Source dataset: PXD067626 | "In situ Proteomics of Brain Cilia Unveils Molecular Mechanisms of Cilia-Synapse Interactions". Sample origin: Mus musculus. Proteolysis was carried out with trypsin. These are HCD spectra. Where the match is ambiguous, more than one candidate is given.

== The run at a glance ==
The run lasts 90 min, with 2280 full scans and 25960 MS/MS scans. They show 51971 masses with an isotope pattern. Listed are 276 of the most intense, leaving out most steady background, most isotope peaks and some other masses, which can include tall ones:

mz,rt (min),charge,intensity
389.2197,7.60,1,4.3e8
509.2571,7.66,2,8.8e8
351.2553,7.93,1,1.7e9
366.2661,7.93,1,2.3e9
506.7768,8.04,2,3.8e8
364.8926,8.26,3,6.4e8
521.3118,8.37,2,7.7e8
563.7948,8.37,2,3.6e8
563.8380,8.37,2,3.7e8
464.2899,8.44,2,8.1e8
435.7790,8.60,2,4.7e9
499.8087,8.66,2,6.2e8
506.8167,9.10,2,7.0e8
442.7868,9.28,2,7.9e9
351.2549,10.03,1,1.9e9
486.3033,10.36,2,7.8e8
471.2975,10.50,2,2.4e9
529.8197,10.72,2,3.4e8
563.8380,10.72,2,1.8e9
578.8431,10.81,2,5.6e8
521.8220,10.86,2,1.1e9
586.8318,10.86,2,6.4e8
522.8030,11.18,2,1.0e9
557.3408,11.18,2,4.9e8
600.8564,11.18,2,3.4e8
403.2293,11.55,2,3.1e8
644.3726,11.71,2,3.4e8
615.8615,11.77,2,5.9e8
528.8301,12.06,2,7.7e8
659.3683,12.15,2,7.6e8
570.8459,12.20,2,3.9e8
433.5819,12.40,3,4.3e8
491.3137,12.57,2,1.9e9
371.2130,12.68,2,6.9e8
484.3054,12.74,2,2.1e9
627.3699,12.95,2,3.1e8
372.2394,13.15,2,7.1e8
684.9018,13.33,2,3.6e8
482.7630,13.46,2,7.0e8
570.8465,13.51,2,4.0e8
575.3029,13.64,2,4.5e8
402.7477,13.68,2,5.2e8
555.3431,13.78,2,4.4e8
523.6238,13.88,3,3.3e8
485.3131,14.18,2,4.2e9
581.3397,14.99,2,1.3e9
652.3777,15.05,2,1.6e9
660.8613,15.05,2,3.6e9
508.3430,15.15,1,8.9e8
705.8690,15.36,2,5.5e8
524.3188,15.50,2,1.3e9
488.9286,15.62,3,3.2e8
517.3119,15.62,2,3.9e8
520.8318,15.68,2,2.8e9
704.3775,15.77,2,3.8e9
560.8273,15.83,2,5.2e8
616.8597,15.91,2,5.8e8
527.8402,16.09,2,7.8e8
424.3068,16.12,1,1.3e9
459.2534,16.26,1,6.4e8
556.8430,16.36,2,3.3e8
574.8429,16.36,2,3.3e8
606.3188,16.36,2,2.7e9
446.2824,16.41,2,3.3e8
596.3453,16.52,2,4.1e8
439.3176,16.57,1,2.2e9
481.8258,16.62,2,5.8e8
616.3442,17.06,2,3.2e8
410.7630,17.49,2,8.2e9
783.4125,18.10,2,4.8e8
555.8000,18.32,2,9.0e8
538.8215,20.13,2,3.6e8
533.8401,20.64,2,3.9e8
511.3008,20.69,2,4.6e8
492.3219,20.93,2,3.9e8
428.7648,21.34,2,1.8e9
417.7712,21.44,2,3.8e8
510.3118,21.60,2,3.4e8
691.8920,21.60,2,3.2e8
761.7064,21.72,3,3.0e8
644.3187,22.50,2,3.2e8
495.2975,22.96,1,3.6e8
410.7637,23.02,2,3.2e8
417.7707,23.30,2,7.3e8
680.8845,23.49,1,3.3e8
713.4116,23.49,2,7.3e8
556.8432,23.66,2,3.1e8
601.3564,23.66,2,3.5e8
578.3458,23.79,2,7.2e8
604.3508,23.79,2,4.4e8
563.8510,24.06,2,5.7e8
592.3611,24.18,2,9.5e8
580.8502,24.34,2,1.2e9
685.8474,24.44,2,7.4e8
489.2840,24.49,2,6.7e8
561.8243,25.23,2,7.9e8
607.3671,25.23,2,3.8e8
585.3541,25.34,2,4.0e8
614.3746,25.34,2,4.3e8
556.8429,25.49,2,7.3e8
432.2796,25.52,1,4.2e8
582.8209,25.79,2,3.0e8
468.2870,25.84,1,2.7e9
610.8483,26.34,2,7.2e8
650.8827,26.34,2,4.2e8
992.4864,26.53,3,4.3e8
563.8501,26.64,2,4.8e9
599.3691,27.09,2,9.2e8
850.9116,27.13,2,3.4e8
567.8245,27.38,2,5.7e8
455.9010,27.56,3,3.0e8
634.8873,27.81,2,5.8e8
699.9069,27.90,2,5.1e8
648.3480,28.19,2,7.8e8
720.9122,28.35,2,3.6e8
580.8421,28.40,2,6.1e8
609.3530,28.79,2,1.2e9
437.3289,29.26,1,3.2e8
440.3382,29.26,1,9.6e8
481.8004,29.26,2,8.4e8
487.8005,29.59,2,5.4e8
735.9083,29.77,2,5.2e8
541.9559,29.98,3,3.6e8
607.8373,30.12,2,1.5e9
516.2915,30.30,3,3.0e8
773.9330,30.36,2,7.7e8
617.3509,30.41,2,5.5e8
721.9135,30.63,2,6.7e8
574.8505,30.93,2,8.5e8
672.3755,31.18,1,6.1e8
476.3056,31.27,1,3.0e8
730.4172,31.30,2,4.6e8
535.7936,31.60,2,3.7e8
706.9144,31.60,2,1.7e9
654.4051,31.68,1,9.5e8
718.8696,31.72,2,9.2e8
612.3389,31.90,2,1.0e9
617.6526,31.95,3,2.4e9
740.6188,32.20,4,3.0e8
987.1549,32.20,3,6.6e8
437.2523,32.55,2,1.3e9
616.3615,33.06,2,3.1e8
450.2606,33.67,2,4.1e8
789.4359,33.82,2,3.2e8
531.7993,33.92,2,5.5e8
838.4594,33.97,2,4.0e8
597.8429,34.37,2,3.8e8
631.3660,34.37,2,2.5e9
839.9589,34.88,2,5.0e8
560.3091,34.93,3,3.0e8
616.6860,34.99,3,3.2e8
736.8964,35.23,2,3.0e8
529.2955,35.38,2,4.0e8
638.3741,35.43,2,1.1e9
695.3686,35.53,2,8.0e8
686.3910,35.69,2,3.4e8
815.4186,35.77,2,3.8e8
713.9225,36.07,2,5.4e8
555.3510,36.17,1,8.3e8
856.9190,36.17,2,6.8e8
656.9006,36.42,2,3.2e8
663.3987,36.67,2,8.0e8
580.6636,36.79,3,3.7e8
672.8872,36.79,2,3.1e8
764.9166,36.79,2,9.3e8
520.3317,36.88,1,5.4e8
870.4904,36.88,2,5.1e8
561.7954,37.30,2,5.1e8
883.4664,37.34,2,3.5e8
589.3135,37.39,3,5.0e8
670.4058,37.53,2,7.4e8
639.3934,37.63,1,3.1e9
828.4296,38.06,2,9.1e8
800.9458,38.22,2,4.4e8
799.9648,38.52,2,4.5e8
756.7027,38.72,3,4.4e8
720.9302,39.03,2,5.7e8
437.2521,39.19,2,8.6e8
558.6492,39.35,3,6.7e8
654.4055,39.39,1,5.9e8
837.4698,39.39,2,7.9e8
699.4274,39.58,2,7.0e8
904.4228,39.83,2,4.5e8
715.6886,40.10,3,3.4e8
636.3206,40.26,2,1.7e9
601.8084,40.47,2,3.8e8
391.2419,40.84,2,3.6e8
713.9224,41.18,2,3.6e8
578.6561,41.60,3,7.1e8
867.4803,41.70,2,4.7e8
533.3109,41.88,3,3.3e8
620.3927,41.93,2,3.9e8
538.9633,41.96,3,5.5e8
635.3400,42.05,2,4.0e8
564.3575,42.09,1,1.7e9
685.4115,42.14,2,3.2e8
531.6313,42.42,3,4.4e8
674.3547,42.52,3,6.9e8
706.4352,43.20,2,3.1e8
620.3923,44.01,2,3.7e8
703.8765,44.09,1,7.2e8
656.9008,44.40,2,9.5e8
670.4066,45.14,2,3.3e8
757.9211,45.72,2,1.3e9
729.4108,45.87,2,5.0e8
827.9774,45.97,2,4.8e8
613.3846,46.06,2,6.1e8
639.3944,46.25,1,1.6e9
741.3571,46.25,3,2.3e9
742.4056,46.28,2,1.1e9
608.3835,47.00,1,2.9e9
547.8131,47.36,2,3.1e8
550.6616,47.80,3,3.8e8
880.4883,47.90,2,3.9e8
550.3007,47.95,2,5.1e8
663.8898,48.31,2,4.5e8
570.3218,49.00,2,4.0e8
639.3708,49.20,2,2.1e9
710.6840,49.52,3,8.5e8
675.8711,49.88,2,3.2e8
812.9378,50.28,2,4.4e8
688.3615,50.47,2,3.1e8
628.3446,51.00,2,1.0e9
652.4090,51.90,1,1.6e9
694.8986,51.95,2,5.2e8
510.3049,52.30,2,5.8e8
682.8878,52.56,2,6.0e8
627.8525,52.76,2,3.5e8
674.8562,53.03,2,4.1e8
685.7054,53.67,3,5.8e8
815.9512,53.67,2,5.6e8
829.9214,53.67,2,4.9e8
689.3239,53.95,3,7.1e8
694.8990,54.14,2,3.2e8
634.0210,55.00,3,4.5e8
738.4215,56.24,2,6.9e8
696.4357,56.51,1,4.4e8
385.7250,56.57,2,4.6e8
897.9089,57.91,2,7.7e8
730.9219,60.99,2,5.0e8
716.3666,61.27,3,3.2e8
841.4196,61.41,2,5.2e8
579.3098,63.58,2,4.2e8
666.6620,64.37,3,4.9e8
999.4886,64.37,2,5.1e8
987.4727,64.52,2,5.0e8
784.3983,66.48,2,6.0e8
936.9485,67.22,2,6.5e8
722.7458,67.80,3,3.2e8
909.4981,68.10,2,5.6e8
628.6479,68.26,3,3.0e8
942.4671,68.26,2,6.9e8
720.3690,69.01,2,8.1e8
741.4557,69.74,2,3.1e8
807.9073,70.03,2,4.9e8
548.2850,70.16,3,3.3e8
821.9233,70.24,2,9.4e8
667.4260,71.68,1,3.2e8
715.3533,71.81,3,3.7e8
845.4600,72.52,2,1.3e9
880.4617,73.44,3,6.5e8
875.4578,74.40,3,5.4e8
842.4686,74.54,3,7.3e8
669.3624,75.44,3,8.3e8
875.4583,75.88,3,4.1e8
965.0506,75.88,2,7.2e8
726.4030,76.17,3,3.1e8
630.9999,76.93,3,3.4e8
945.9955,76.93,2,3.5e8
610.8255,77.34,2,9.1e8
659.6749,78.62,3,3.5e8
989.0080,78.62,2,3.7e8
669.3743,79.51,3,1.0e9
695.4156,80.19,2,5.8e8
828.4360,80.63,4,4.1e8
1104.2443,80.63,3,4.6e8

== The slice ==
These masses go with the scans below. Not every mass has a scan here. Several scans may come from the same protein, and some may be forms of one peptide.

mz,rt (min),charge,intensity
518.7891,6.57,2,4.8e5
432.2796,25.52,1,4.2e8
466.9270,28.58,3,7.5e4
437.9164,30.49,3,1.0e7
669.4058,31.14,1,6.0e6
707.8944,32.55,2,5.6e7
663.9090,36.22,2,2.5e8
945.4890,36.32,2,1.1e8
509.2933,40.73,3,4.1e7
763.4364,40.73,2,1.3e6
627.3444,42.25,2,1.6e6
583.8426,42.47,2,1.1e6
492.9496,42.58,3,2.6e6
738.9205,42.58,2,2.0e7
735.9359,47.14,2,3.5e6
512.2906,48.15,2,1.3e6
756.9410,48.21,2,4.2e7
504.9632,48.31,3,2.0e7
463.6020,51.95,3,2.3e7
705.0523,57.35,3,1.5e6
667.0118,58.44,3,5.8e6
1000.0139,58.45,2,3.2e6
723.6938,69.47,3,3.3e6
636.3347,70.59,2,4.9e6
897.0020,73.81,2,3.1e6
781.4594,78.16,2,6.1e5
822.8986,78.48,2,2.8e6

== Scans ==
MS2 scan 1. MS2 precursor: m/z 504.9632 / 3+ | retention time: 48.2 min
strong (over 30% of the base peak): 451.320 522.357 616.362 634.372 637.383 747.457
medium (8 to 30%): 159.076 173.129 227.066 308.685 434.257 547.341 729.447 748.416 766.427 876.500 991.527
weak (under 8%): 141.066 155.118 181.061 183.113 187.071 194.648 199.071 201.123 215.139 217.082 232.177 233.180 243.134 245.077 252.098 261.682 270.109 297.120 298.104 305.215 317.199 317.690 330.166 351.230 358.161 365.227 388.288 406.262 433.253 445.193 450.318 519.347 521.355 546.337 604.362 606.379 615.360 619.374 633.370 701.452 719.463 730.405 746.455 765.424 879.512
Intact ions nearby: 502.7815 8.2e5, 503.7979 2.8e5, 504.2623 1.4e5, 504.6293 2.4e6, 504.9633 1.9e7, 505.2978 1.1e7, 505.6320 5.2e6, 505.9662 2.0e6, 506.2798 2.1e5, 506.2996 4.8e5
Sequence: [TMTpro]-EISIEDAK[TMTpro] (99%)
Interpreted peaks: 159.076: internal DA-CO, 173.129: internal IS-CO, 183.113: internal IS-H2O, 187.071: internal DA, 201.123: internal IS, 215.139: internal IE-CO, 217.082: internal ED-CO, 227.066: internal ED-H2O, 243.134: internal IE, 245.077: internal ED, 261.682: y_2++, 305.215: cleaved tag, 330.166: internal SIE, 358.161: internal IED, 406.262: a_1, 434.257: b_1, 445.193: internal SIED, 451.320: y_1, 519.347: a_2, 522.357: y_2, 547.341: b_2, 606.379: a_3, 616.362: b_3-H2O, 619.374: y_3-H2O, 634.372: b_3, 637.383: y_3, 719.463: a_4, 729.447: b_4-H2O, 747.457: b_4, 748.416: y_4-H2O, 766.427: y_4, 876.500: b_5, 879.512: y_5, 991.527: b_6

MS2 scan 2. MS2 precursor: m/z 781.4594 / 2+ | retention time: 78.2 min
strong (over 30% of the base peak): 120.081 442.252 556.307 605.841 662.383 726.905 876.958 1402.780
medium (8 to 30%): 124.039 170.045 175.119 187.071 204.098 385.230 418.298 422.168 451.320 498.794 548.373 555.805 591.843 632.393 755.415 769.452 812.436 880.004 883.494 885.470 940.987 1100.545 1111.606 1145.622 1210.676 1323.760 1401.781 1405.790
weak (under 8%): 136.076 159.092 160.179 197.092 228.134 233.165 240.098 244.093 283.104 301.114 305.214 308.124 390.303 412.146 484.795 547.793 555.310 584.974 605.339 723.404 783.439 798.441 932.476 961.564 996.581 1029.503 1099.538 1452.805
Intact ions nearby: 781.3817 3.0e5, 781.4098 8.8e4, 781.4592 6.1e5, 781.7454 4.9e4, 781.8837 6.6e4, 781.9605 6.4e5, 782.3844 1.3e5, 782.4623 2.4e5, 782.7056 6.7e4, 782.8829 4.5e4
Sequence: [TMTpro]-ILAVVEEESIR (60%)
Interpreted peaks: 175.119: y_1, 305.214: cleaved tag, 390.303: a_1, 418.298: b_1

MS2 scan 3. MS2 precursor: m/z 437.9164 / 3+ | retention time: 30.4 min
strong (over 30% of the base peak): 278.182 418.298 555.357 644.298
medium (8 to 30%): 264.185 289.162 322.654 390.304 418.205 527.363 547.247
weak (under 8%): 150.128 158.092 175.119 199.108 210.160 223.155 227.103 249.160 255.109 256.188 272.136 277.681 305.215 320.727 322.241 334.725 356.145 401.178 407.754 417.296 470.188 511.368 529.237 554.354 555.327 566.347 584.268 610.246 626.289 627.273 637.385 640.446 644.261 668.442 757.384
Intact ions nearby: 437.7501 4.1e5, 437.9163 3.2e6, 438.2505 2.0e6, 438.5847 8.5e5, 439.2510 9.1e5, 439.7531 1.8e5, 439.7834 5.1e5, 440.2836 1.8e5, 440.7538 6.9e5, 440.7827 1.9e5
Sequence: [TMTpro]-LHIPEENR (99%)
Interpreted peaks: 158.092: y_1-NH3, 175.119: y_1, 199.108: internal PE-CO, 227.103: internal PE, 272.136: y_2-NH3, 278.182: b_2++, 289.162: y_2, 305.215: cleaved tag, 322.654: y_5++, 334.725: b_3++, 356.145: internal PEE, 390.304: a_1, 401.178: y_3-NH3, 418.205: y_3, 418.298: b_1, 470.188: internal PEEN, 527.363: a_2, 529.237: y_4-H2O, 547.247: y_4, 555.357: b_2, 626.289: y_5-H2O, 627.273: y_5-NH3, 640.446: a_3, 644.298: y_5, 668.442: b_3, 757.384: y_6

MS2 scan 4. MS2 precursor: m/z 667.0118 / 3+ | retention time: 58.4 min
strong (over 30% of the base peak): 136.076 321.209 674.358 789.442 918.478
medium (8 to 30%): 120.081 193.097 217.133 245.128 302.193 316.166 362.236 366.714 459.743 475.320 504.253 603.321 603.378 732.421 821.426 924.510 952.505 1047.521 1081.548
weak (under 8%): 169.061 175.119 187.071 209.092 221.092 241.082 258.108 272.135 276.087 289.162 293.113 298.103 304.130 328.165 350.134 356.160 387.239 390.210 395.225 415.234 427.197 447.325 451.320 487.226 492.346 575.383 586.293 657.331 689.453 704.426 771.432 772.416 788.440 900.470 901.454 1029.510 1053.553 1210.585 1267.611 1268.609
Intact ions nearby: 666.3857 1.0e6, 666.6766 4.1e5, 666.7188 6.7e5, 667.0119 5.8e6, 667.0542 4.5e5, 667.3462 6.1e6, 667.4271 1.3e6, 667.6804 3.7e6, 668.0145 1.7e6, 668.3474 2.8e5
Sequence: [TMTpro]-GLQEGYEPFAVNTNR (99%)
Interpreted peaks: 120.081: imm(F), 136.076: imm(Y), 169.061: internal EG-H2O, 175.119: y_1, 187.071: internal EG, 193.097: internal GY-CO, 217.133: internal PF-CO, 221.092: internal GY, 245.128: internal PF, 258.108: internal QE, 272.135: y_2-NH3, 289.162: y_2, 293.113: internal YE, 316.166: internal PFA, 350.134: internal EGY, 362.236: b_1, 390.210: y_3, 415.234: internal PFAV, 447.325: a_2, 459.743: y_8++, 475.320: b_2, 487.226: y_4-NH3, 504.253: y_4, 575.383: a_3, 586.293: y_5-NH3, 603.321: y_5, 603.378: b_3, 657.331: y_6-NH3, 674.358: y_6, 704.426: a_4, 732.421: b_4, 771.432: b_5-H2O, 772.416: b_5-NH3, 789.442: b_5, 821.426: y_7, 900.470: y_8-H2O, 901.454: y_8-NH3, 918.478: y_8, 924.510: a_6, 952.505: b_6, 1029.510: y_9-H2O, 1047.521: y_9, 1053.553: a_7, 1081.548: b_7, 1210.585: y_10, 1267.611: y_11, 1268.609: y_11 iso1

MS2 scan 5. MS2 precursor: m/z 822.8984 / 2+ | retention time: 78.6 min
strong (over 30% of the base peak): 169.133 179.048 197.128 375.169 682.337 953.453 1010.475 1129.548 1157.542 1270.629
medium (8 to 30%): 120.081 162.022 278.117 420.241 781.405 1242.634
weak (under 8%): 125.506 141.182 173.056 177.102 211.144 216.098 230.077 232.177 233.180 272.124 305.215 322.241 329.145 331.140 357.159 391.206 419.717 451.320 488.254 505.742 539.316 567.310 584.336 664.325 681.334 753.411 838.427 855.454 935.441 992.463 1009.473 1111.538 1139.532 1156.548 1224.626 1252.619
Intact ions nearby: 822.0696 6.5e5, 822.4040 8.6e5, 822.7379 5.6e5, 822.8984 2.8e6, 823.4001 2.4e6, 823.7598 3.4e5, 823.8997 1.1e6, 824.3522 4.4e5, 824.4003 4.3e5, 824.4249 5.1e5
Sequence: [TMTpro]-DFDVGDGFIPVC[Carbamidomethyl] (99%)
Interpreted peaks: 120.081: imm(F), 169.133: internal PV-CO, 173.056: internal GD, 179.048: y_1, 197.128: internal PV, 211.144: internal IP, 230.077: internal GDG, 272.124: internal DVG, 278.117: y_2, 305.215: cleaved tag, 329.145: internal VGDG, 357.159: y_3-H2O, 375.169: y_3, 420.241: b_1, 488.254: y_4, 539.316: a_2, 567.310: b_2, 664.325: b_3-H2O, 682.337: b_3, 753.411: a_4, 781.405: b_4, 838.427: b_5, 935.441: b_6-H2O, 953.453: b_6, 992.463: b_7-H2O, 1010.475: b_7, 1129.548: a_8, 1139.532: b_8-H2O, 1157.542: b_8, 1242.634: a_9, 1252.619: b_9-H2O, 1270.629: b_9

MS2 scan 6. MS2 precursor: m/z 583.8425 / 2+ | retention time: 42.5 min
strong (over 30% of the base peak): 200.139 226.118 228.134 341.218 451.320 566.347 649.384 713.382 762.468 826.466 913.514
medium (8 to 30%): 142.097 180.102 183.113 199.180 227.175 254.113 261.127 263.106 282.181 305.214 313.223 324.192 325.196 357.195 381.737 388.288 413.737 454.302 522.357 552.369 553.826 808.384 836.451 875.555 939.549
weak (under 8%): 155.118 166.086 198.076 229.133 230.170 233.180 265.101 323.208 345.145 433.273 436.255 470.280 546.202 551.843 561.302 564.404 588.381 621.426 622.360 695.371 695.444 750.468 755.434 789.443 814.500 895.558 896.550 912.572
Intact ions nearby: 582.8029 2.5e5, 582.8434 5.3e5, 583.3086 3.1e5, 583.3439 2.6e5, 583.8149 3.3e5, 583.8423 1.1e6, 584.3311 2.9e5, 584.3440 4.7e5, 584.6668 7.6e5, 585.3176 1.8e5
Sequence: NLLLM[Oxidation]DK[TMTpro] (98%)
Interpreted peaks: 199.180: internal LL-CO, 200.139: a_2, 227.175: internal LL, 228.134: b_2, 261.127: internal LM[Oxidation], 305.214: cleaved tag, 313.223: a_3, 323.208: b_3-H2O, 324.192: b_3-NH3, 341.218: b_3, 381.737: y_4-CH4SO++, 413.737: y_4++, 451.320: y_1, 454.302: b_4, 470.280: y_5++, 551.843: precursor-CH4SO++, 566.347: y_2, 649.384: y_3-CH4SO, 695.371: y_3-H2O, 713.382: y_3, 762.468: y_4-CH4SO, 826.466: y_4, 875.555: y_5-CH4SO, 939.549: y_5

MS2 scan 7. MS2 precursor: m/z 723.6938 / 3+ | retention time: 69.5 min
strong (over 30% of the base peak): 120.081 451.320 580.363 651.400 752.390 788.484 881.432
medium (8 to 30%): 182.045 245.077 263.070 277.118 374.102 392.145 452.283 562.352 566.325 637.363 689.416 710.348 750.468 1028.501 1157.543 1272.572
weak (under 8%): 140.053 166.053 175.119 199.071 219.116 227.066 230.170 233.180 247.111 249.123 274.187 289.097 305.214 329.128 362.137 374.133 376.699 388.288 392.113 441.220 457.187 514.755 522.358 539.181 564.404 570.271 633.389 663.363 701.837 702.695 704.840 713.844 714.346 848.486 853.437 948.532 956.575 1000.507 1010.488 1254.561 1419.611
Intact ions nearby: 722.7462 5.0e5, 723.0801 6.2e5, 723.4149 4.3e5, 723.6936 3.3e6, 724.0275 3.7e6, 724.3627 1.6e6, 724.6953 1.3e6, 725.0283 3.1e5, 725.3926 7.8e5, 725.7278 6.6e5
Sequence: [TMTpro]-FNADEFEDM[Oxidation]VAEK[TMTpro] (99%)
Interpreted peaks: 120.081: imm(F), 219.116: internal M[Oxidation]V-CO, 227.066: internal DE-H2O, 245.077: internal DE, 247.111: internal M[Oxidation]V, 249.123: internal EF-CO, 263.070: internal DM[Oxidation], 277.118: internal EF, 305.214: cleaved tag, 362.137: internal DM[Oxidation]V, 374.102: internal EDM[Oxidation]-H2O, 374.133: internal DEF-H2O, 392.113: internal EDM[Oxidation], 392.145: internal DEF, 451.320: y_1, 452.283: b_1, 539.181: internal FEDM[Oxidation], 562.352: y_2-H2O, 566.325: b_2, 580.363: y_2, 633.389: y_3-H2O, 637.363: b_3, 651.400: y_3, 750.468: y_4, 752.390: b_4, 853.437: a_5, 881.432: b_5, 948.532: y_6-CH4SO, 1000.507: a_6, 1010.488: b_6-H2O, 1028.501: b_6, 1157.543: b_7, 1254.561: b_8-H2O, 1272.572: b_8, 1419.611: b_9

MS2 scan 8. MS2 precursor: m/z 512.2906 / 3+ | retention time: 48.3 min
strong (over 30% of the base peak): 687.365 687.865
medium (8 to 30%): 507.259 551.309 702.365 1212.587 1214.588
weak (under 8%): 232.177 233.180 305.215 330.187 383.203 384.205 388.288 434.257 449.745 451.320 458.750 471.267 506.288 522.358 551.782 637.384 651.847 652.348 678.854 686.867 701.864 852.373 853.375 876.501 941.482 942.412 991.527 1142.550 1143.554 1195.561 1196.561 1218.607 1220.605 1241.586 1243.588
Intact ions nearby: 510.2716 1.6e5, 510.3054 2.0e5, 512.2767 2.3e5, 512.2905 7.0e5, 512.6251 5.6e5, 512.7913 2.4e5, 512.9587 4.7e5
Sequence: [TMTpro]-EISIEDAK[TMTpro] and a sodium ion in place of a proton (+21.982 Da), position not fixed by the fragments (40%)
Interpreted peaks: 305.215: cleaved tag, 330.187: y_3++, 434.257: b_1, 451.320: y_1, 506.288: precursor-H2O+++, 522.358: y_2, 551.309: y_7++, 876.501: b_5

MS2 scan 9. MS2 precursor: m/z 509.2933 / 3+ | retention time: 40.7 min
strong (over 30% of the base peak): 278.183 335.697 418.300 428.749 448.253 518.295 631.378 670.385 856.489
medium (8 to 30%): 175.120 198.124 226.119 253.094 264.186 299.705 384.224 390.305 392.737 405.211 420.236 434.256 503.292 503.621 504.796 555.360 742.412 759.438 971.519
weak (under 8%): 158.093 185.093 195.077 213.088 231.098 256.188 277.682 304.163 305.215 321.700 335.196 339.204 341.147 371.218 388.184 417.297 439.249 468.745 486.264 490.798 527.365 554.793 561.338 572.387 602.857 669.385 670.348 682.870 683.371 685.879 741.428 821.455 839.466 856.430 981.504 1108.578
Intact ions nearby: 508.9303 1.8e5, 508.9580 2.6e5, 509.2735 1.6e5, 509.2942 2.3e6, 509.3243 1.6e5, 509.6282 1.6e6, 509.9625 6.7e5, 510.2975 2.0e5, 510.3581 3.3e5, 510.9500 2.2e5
Sequence: [TMTpro]-IHDPQLLTER (99%)
Interpreted peaks: 158.093: y_1-NH3, 175.120: y_1, 185.093: internal DP-CO, 198.124: internal PQ-CO, 213.088: internal DP, 226.119: internal PQ, 231.098: internal TE, 253.094: internal HD, 278.183: b_2++, 304.163: y_2, 305.215: cleaved tag, 335.697: b_3++, 339.204: internal PQL, 341.147: internal DPQ, 371.218: y_6-H2O++, 384.224: b_4++, 388.184: y_3-NH3, 390.305: a_1, 405.211: y_3, 418.300: b_1, 420.236: y_7-NH3++, 428.749: y_7++, 439.249: b_5-H2O++, 448.253: b_5++, 486.264: y_8++, 503.292: precursor-H2O+++, 503.621: precursor-NH3+++, 504.796: b_6++, 518.295: y_4, 527.365: a_2, 554.793: y_9++, 555.360: b_2, 561.338: b_7++, 602.857: b_8-H2O++, 631.378: y_5, 670.385: b_3, 741.428: y_6-H2O, 742.412: y_6-NH3, 759.438: y_6, 839.466: y_7-NH3, 856.489: y_7, 971.519: y_8, 1108.578: y_9

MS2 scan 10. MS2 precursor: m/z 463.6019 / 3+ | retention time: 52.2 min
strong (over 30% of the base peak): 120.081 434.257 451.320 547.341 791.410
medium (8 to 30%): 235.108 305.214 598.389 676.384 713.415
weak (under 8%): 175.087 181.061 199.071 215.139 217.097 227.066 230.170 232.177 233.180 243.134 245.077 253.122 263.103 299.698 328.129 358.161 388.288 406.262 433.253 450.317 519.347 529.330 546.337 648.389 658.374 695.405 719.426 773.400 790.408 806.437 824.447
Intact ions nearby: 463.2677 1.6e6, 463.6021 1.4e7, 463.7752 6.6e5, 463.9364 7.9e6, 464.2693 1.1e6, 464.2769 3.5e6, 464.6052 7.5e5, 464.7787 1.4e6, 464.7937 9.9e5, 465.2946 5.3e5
Sequence: no confident match

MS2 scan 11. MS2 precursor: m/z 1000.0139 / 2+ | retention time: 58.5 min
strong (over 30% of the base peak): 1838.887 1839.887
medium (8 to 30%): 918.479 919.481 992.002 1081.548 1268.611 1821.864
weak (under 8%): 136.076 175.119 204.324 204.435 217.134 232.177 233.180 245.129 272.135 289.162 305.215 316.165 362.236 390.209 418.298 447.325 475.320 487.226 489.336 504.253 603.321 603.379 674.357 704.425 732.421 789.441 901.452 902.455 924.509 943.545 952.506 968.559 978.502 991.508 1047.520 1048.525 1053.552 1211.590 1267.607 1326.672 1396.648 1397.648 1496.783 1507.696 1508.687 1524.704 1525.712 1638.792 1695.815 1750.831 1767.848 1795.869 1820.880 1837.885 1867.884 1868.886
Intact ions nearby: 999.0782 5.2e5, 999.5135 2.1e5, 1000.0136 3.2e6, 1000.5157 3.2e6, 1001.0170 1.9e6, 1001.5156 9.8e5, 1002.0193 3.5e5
The same neutral mass as scan 4, at another charge and at about the same time. Recurring here: that scan's y_2, y_3, y_4, y_5, y_6, y_8, y_9 and y_11.
Sequence: [TMTpro]-GLQEGYEPFAVNTNR (99%)
Interpreted peaks: 136.076: imm(Y), 175.119: y_1, 272.135: y_2-NH3, 289.162: y_2, 305.215: cleaved tag, 316.165: internal PFA, 362.236: b_1, 390.209: y_3, 447.325: a_2, 475.320: b_2, 487.226: y_4-NH3, 504.253: y_4, 603.321: y_5, 603.379: b_3, 674.357: y_6, 704.425: a_4, 732.421: b_4, 789.441: b_5, 901.452: y_8-NH3, 902.455: y_8-NH3 iso1, 918.479: y_8, 919.481: y_8 iso1, 924.509: a_6, 952.506: b_6, 991.508: precursor-NH3++, 992.002: precursor-NH3++ iso1, 1047.520: y_9, 1053.552: a_7, 1081.548: b_7, 1267.607: y_11, 1396.648: y_12, 1524.704: y_13

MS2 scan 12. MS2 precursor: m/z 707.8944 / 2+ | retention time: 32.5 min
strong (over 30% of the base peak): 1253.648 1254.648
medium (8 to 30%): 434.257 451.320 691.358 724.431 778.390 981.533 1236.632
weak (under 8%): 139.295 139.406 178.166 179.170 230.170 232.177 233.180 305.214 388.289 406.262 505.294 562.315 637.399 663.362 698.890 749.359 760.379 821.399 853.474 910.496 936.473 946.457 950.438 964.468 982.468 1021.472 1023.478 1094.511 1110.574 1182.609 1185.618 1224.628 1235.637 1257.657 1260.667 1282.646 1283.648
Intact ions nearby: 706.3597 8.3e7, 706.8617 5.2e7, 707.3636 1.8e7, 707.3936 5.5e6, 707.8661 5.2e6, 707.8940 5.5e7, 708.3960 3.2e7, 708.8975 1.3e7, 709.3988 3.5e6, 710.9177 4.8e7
Sequence: [TMTpro]-EAGESWK[TMTpro] (99%)
Interpreted peaks: 305.214: cleaved tag, 406.262: a_1, 434.257: b_1, 451.320: y_1, 505.294: b_2, 562.315: b_3, 637.399: y_2, 663.362: a_4, 691.358: b_4, 698.890: precursor-H2O++, 724.431: y_3, 760.379: b_5-H2O, 778.390: b_5, 853.474: y_4, 910.496: y_5, 936.473: a_6, 946.457: b_6-H2O, 964.468: b_6, 981.533: y_6

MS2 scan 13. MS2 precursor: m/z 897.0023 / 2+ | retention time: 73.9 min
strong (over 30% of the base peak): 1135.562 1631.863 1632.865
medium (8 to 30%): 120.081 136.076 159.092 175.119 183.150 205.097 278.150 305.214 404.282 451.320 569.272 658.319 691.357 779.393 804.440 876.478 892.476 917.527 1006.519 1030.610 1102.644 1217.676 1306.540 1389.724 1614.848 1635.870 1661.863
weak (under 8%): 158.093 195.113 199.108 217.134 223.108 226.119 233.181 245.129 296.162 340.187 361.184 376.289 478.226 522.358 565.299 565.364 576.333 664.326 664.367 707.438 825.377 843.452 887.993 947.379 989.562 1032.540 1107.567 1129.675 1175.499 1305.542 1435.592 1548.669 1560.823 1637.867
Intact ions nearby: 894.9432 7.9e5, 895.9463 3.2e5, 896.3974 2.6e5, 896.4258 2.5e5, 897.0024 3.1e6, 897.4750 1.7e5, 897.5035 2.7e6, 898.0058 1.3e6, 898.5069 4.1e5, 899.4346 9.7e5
Sequence: [TMTpro]-VGDDLILVSVSSER (99%)
Interpreted peaks: 158.093: y_1-NH3, 175.119: y_1, 305.214: cleaved tag, 376.289: a_1, 404.282: b_1, 478.226: y_4, 576.333: b_3, 664.326: y_6, 691.357: b_4, 804.440: b_5, 876.478: y_8, 887.993: precursor-H2O++, 917.527: b_6, 989.562: y_9, 1030.610: b_7, 1102.644: y_10, 1129.675: b_8, 1217.676: y_11, 1389.724: y_13

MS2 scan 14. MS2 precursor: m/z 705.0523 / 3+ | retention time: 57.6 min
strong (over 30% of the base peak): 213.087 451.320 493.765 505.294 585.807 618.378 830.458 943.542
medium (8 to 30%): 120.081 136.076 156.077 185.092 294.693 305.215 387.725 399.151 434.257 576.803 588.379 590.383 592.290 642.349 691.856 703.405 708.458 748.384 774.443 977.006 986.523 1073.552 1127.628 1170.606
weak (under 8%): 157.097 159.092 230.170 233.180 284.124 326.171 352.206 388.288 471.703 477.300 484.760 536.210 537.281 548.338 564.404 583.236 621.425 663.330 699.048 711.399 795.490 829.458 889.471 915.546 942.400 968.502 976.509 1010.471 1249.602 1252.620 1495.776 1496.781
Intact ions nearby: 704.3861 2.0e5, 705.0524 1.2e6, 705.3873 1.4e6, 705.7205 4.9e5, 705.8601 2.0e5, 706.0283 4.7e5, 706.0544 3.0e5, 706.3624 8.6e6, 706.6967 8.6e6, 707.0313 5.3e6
Sequence: [TMTpro]-EALPDLPSPDADHK[TMTpro] (99%)
Interpreted peaks: 157.097: internal PS-CO, 185.092: internal PS, 213.087: internal PD, 284.124: internal PDA, 294.693: y_2++, 305.215: cleaved tag, 326.171: internal LPD, 352.206: y_3++, 387.725: y_4++, 399.151: internal PDAD, 434.257: b_1, 451.320: y_1, 477.300: a_2, 484.760: y_6-H2O++, 493.765: y_6++, 505.294: b_2, 536.210: internal PDADH, 537.281: y_7++, 576.803: y_8-H2O++, 583.236: internal PSPDAD, 585.807: y_8++, 588.379: y_2, 590.383: a_3, 618.378: b_3, 642.349: y_9++, 699.048: precursor-H2O+++, 703.405: y_3, 748.384: y_11++, 774.443: y_4, 830.458: b_5, 889.471: y_5, 915.546: a_6, 943.542: b_6, 986.523: y_6, 1073.552: y_7, 1127.628: b_8, 1170.606: y_8, 1495.776: y_11, 1496.781: y_11 iso1

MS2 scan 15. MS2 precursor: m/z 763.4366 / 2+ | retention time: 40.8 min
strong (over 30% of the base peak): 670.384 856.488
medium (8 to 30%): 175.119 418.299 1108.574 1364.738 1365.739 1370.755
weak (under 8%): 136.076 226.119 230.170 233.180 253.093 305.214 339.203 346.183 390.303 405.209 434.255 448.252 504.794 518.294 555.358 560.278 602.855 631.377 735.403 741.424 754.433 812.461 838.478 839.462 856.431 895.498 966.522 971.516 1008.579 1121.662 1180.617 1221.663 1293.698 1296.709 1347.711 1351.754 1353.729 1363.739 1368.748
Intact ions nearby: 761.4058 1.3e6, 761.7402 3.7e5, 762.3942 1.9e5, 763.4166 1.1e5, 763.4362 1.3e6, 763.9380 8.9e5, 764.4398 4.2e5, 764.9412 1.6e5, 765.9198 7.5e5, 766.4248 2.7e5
Same neutral mass as scan 9, in a different charge state and at about the same time. Shared peaks include that scan's b_6++, y_1, y_3, y_4, y_5, y_7, y_8 and y_9.
Sequence: [TMTpro]-IHDPQLLTER (99%)
Interpreted peaks: 175.119: y_1, 226.119: internal PQ, 253.093: internal HD, 305.214: cleaved tag, 339.203: internal PQL, 390.303: a_1, 405.209: y_3, 418.299: b_1, 448.252: b_5++, 504.794: b_6++, 518.294: y_4, 555.358: b_2, 602.855: b_8-H2O++, 631.377: y_5, 670.384: b_3, 741.424: y_6-H2O, 754.433: precursor-H2O++, 838.478: y_7-H2O, 839.462: y_7-NH3, 856.488: y_7, 895.498: b_5, 971.516: y_8, 1008.579: b_6, 1108.574: y_9, 1121.662: b_7, 1351.754: b_9

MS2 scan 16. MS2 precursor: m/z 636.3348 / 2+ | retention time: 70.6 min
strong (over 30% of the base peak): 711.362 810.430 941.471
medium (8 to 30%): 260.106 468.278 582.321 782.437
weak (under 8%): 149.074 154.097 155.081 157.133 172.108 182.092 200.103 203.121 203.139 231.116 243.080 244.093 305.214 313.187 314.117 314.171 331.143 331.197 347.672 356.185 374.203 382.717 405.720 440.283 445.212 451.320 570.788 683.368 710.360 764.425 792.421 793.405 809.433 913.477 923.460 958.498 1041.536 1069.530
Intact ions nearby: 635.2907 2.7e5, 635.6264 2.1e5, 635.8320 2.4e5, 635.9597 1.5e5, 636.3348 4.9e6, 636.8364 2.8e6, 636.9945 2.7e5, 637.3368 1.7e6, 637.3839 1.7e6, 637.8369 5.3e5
Sequence: [TMTpro]-YNEVMQAL (99%)
Interpreted peaks: 172.108: internal QA-CO, 200.103: internal QA, 203.121: internal VM-CO, 203.139: y_2, 231.116: internal VM, 244.093: internal NE, 260.106: internal MQ, 305.214: cleaved tag, 313.187: y_3-H2O, 314.171: y_3-NH3, 331.143: internal MQA, 331.197: y_3, 440.283: a_1, 445.212: y_4-NH3, 468.278: b_1, 582.321: b_2, 683.368: a_3, 711.362: b_3, 782.437: a_4, 792.421: b_4-H2O, 793.405: b_4-NH3, 810.430: b_4, 913.477: a_5, 923.460: b_5-H2O, 941.471: b_5, 1041.536: a_6, 1069.530: b_6

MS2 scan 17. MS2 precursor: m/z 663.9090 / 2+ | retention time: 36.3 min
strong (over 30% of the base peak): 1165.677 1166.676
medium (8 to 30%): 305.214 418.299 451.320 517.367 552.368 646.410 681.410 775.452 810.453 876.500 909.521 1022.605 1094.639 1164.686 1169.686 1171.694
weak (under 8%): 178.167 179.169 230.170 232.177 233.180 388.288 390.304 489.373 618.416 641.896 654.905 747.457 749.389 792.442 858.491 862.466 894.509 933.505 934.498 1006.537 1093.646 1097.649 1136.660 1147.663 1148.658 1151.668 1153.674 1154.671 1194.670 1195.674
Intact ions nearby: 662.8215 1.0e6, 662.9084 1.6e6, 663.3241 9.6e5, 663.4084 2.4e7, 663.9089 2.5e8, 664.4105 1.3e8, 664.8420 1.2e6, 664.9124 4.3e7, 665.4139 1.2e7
Sequence: unidentified

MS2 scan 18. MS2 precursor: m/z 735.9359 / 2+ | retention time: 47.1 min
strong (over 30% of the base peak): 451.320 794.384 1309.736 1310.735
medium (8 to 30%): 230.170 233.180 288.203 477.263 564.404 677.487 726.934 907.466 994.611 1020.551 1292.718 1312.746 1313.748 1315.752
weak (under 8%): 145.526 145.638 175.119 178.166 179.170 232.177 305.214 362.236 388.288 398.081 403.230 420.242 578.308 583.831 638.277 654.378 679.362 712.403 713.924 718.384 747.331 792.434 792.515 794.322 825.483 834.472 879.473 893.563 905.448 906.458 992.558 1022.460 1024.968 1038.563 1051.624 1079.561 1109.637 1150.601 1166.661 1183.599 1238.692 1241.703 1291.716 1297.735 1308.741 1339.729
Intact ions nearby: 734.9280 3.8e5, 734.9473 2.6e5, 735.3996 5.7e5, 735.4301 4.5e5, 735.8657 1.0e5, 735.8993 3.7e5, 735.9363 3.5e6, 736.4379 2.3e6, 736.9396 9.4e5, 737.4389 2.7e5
Sequence: [TMTpro]-GDTTDLLK[TMTpro] (99%)
Interpreted peaks: 305.214: cleaved tag, 362.236: b_1, 451.320: y_1, 477.263: b_2, 564.404: y_2, 578.308: b_3, 677.487: y_3, 679.362: b_4, 726.934: precursor-H2O++, 792.515: y_4, 794.384: b_5, 879.473: a_6, 893.563: y_5, 907.466: b_6, 992.558: a_7, 994.611: y_6, 1020.551: b_7, 1109.637: y_7

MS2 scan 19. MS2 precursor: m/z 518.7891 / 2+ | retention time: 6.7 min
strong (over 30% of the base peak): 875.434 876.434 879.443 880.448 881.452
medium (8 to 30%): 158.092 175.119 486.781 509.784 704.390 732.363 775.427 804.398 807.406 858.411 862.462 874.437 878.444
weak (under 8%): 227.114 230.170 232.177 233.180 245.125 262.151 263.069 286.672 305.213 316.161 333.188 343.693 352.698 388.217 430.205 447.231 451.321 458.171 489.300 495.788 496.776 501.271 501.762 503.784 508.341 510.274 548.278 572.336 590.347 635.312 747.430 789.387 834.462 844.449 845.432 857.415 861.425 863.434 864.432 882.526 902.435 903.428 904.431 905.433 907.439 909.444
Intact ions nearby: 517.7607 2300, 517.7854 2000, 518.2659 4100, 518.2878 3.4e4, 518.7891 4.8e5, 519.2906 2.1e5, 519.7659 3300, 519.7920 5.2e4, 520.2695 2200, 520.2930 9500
Sequence: [TMTpro]-PSTNASR (99%)
Interpreted peaks: 158.092: y_1-NH3, 175.119: y_1, 245.125: y_2-NH3, 262.151: y_2, 305.213: cleaved tag, 316.161: y_3-NH3, 333.188: y_3, 430.205: y_4-NH3, 447.231: y_4, 489.300: b_2, 509.784: precursor-H2O++, 510.274: precursor-NH3++, 548.278: y_5, 572.336: b_3-H2O, 590.347: b_3, 635.312: y_6, 704.390: b_4, 747.430: a_5, 775.427: b_5, 834.462: a_6, 844.449: b_6-H2O, 845.432: b_6-NH3, 862.462: b_6

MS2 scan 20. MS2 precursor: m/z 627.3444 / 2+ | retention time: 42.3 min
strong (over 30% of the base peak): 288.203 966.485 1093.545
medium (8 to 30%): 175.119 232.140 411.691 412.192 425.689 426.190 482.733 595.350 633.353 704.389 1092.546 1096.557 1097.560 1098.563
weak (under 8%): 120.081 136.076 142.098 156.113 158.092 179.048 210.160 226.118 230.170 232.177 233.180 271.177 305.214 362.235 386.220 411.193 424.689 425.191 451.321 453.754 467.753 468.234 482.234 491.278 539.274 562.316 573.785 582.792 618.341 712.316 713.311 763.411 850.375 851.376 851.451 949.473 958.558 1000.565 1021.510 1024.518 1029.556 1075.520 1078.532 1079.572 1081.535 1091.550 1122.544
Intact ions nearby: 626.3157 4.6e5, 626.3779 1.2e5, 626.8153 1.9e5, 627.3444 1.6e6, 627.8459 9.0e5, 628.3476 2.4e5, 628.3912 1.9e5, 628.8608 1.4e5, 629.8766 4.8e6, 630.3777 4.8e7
Sequence: [TMTpro]-GEAAAFDLR (99%)
Interpreted peaks: 120.081: imm(F), 158.092: y_1-NH3, 175.119: y_1, 271.177: y_2-NH3, 288.203: y_2, 305.214: cleaved tag, 362.235: b_1, 491.278: b_2, 562.316: b_3, 618.341: precursor-H2O++, 633.353: b_4, 704.389: b_5, 763.411: y_7, 851.451: b_6, 966.485: b_7, 1079.572: b_8

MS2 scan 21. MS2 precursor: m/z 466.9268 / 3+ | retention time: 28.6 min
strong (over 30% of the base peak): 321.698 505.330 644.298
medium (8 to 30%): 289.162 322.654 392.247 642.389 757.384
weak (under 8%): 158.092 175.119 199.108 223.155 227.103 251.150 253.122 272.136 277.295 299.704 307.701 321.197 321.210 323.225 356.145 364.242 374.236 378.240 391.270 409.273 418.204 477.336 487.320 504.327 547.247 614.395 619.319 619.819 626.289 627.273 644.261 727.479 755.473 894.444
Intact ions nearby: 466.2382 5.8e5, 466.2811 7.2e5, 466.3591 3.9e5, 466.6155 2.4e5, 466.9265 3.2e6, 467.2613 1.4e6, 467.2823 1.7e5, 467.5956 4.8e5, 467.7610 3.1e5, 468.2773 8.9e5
Against scan 3, this peptide measures about 87.03 Da heavier. Shared peaks include scan 3's y_1, y_2, y_3, y_4, y_5, y_5++ and y_6. Moved by the same mass, divided by the ion's charge: scan 3's b_1 to 505.330 (b_2 here), b_2 to 642.389 (b_3 here), b_2++ to 321.698 (b_3++ here), b_3 to 755.473 (b_4 here), b_3++ to 378.240 (b_4++ here).
Sequence: [TMTpro]-SLHIPEENR (99%)
Interpreted peaks: 158.092: y_1-NH3, 175.119: y_1, 199.108: internal PE-CO, 223.155: internal LH-CO, 227.103: internal PE, 251.150: internal LH, 272.136: y_2-NH3, 289.162: y_2, 321.698: b_3++, 322.654: y_5++, 356.145: internal PEE, 378.240: b_4++, 392.247: b_1, 418.204: y_3, 477.336: a_2, 487.320: b_2-H2O, 505.330: b_2, 547.247: y_4, 614.395: a_3, 626.289: y_5-H2O, 627.273: y_5-NH3, 642.389: b_3, 644.298: y_5, 727.479: a_4, 755.473: b_4, 757.384: y_6, 894.444: y_7

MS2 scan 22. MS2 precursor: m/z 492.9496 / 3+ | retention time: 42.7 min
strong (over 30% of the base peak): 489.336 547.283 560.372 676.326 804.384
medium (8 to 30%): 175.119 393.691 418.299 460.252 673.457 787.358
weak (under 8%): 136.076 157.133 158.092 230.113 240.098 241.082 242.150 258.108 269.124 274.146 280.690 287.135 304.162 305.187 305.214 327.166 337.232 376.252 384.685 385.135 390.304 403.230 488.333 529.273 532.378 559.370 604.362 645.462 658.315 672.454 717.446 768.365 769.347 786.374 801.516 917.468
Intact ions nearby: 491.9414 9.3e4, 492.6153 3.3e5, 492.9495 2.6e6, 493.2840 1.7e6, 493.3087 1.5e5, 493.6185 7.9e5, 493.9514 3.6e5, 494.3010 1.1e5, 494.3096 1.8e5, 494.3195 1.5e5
Sequence: [TMTpro]-LAAIQESGVER (99%)
Interpreted peaks: 158.092: y_1-NH3, 175.119: y_1, 230.113: internal QE-CO, 240.098: internal QE-H2O, 242.150: internal IQ, 258.108: internal QE, 274.146: y_5++, 287.135: y_2-NH3, 304.162: y_2, 305.214: cleaved tag, 390.304: a_1, 393.691: y_7-H2O++, 403.230: y_3, 418.299: b_1, 460.252: y_4, 489.336: b_2, 529.273: y_5-H2O, 532.378: a_3, 547.283: y_5, 560.372: b_3, 645.462: a_4, 658.315: y_6-H2O, 673.457: b_4, 676.326: y_6, 786.374: y_7-H2O, 787.358: y_7-NH3, 801.516: b_5, 804.384: y_7, 917.468: y_8

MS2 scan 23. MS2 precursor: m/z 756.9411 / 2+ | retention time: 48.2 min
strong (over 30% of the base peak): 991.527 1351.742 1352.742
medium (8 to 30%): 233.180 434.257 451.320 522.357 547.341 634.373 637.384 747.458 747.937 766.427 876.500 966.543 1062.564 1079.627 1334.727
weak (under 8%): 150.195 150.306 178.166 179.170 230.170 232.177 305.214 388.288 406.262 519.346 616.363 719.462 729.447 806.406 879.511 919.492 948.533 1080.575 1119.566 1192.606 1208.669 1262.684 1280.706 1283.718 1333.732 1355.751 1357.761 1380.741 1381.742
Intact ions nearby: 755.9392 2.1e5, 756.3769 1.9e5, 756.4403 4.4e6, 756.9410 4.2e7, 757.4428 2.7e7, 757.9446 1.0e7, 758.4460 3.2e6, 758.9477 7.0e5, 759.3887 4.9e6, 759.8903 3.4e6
Same neutral mass as scan 1, in a different charge state and at about the same time. The peaks in common include that scan's b_4, b_5, b_6, y_1, y_2, y_3, y_4 and y_5.
Sequence: [TMTpro]-EISIEDAK[TMTpro] (99%)
Interpreted peaks: 305.214: cleaved tag, 406.262: a_1, 434.257: b_1, 451.320: y_1, 519.346: a_2, 522.357: y_2, 547.341: b_2, 616.363: b_3-H2O, 634.373: b_3, 637.384: y_3, 719.462: a_4, 729.447: b_4-H2O, 747.458: b_4, 747.937: precursor-H2O++, 766.427: y_4, 876.500: b_5, 879.511: y_5, 948.533: y_6-H2O, 966.543: y_6, 991.527: b_6, 1062.564: b_7, 1079.627: y_7

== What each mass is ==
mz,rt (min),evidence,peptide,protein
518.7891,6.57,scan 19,[TMTpro]-PSTNASR,Dars1
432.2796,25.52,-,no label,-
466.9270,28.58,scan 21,[TMTpro]-SLHIPEENR,Ryr2
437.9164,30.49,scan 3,[TMTpro]-LHIPEENR,Ryr2 (or a close relative)
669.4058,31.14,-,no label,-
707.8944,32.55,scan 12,[TMTpro]-EAGESWK[TMTpro],Ryr2
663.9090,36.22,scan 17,no label,-
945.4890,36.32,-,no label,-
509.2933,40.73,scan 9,[TMTpro]-IHDPQLLTER,Dars1
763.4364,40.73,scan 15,[TMTpro]-IHDPQLLTER,Dars1
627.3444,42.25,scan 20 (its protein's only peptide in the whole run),[TMTpro]-GEAAAFDLR,Dhrs13 (rests on one peptide)
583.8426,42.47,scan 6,NLLLM[Oxidation]DK[TMTpro],Ryr2
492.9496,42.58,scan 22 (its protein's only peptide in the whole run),[TMTpro]-LAAIQESGVER,Psmb6 (rests on one peptide)
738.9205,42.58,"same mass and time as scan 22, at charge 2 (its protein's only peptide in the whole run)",[TMTpro]-LAAIQESGVER,Psmb6 (rests on one peptide)
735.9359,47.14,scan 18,[TMTpro]-GDTTDLLK[TMTpro],Zw10
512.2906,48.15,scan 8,[TMTpro]-EISIEDAK[TMTpro] with a sodium ion in place of a proton (+21.982 Da) (unlocalised) (only a guess),"Ryr2, if the peptide is right"
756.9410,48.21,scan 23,[TMTpro]-EISIEDAK[TMTpro],Ryr2
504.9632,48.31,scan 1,[TMTpro]-EISIEDAK[TMTpro],Ryr2
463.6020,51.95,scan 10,no label,-
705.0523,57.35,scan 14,[TMTpro]-EALPDLPSPDADHK[TMTpro],Zw10
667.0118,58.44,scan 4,[TMTpro]-GLQEGYEPFAVNTNR,Ryr2
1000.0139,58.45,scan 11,[TMTpro]-GLQEGYEPFAVNTNR,Ryr2
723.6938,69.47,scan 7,[TMTpro]-FNADEFEDM[Oxidation]VAEK[TMTpro],Rpl10
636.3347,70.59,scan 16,[TMTpro]-YNEVMQAL,Ryr2
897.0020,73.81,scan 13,[TMTpro]-VGDDLILVSVSSER,Ryr2 (or a close relative)
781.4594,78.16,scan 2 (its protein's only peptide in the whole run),[TMTpro]-ILAVVEEESIR (uncertain),"Hdac10, if the peptide is right (rests on one peptide)"
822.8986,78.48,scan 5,[TMTpro]-DFDVGDGFIPVC[Carbamidomethyl],Ryr2

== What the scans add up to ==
- Scans 1, 3, 4, 5, 6, 11, 12, 13, 16, 21 and 23: 9 peptides of Ryanodine receptor 2 (Ryr2, E9Q401). These scans cover residues 177-190, 313-319, 521-527, 1194-1205, 1231-1245, 1630-1638, 1868-1875 and 1943-1950 of its 4966 residues. 2 of the peptides could also come from a close relative. Scan 8 may belong here too.
- Scans 9, 15 and 19: 2 peptides of Aspartate--tRNA ligase, cytoplasmic (Dars1, Q922B2). These scans cover residues 2-8 and 432-441 of its 501 residues.
- Scans 14 and 18: 2 peptides of Centromere/kinetochore protein zw10 homolog (Zw10, O54692). These scans cover residues 383-390 and 431-444 of its 779 residues.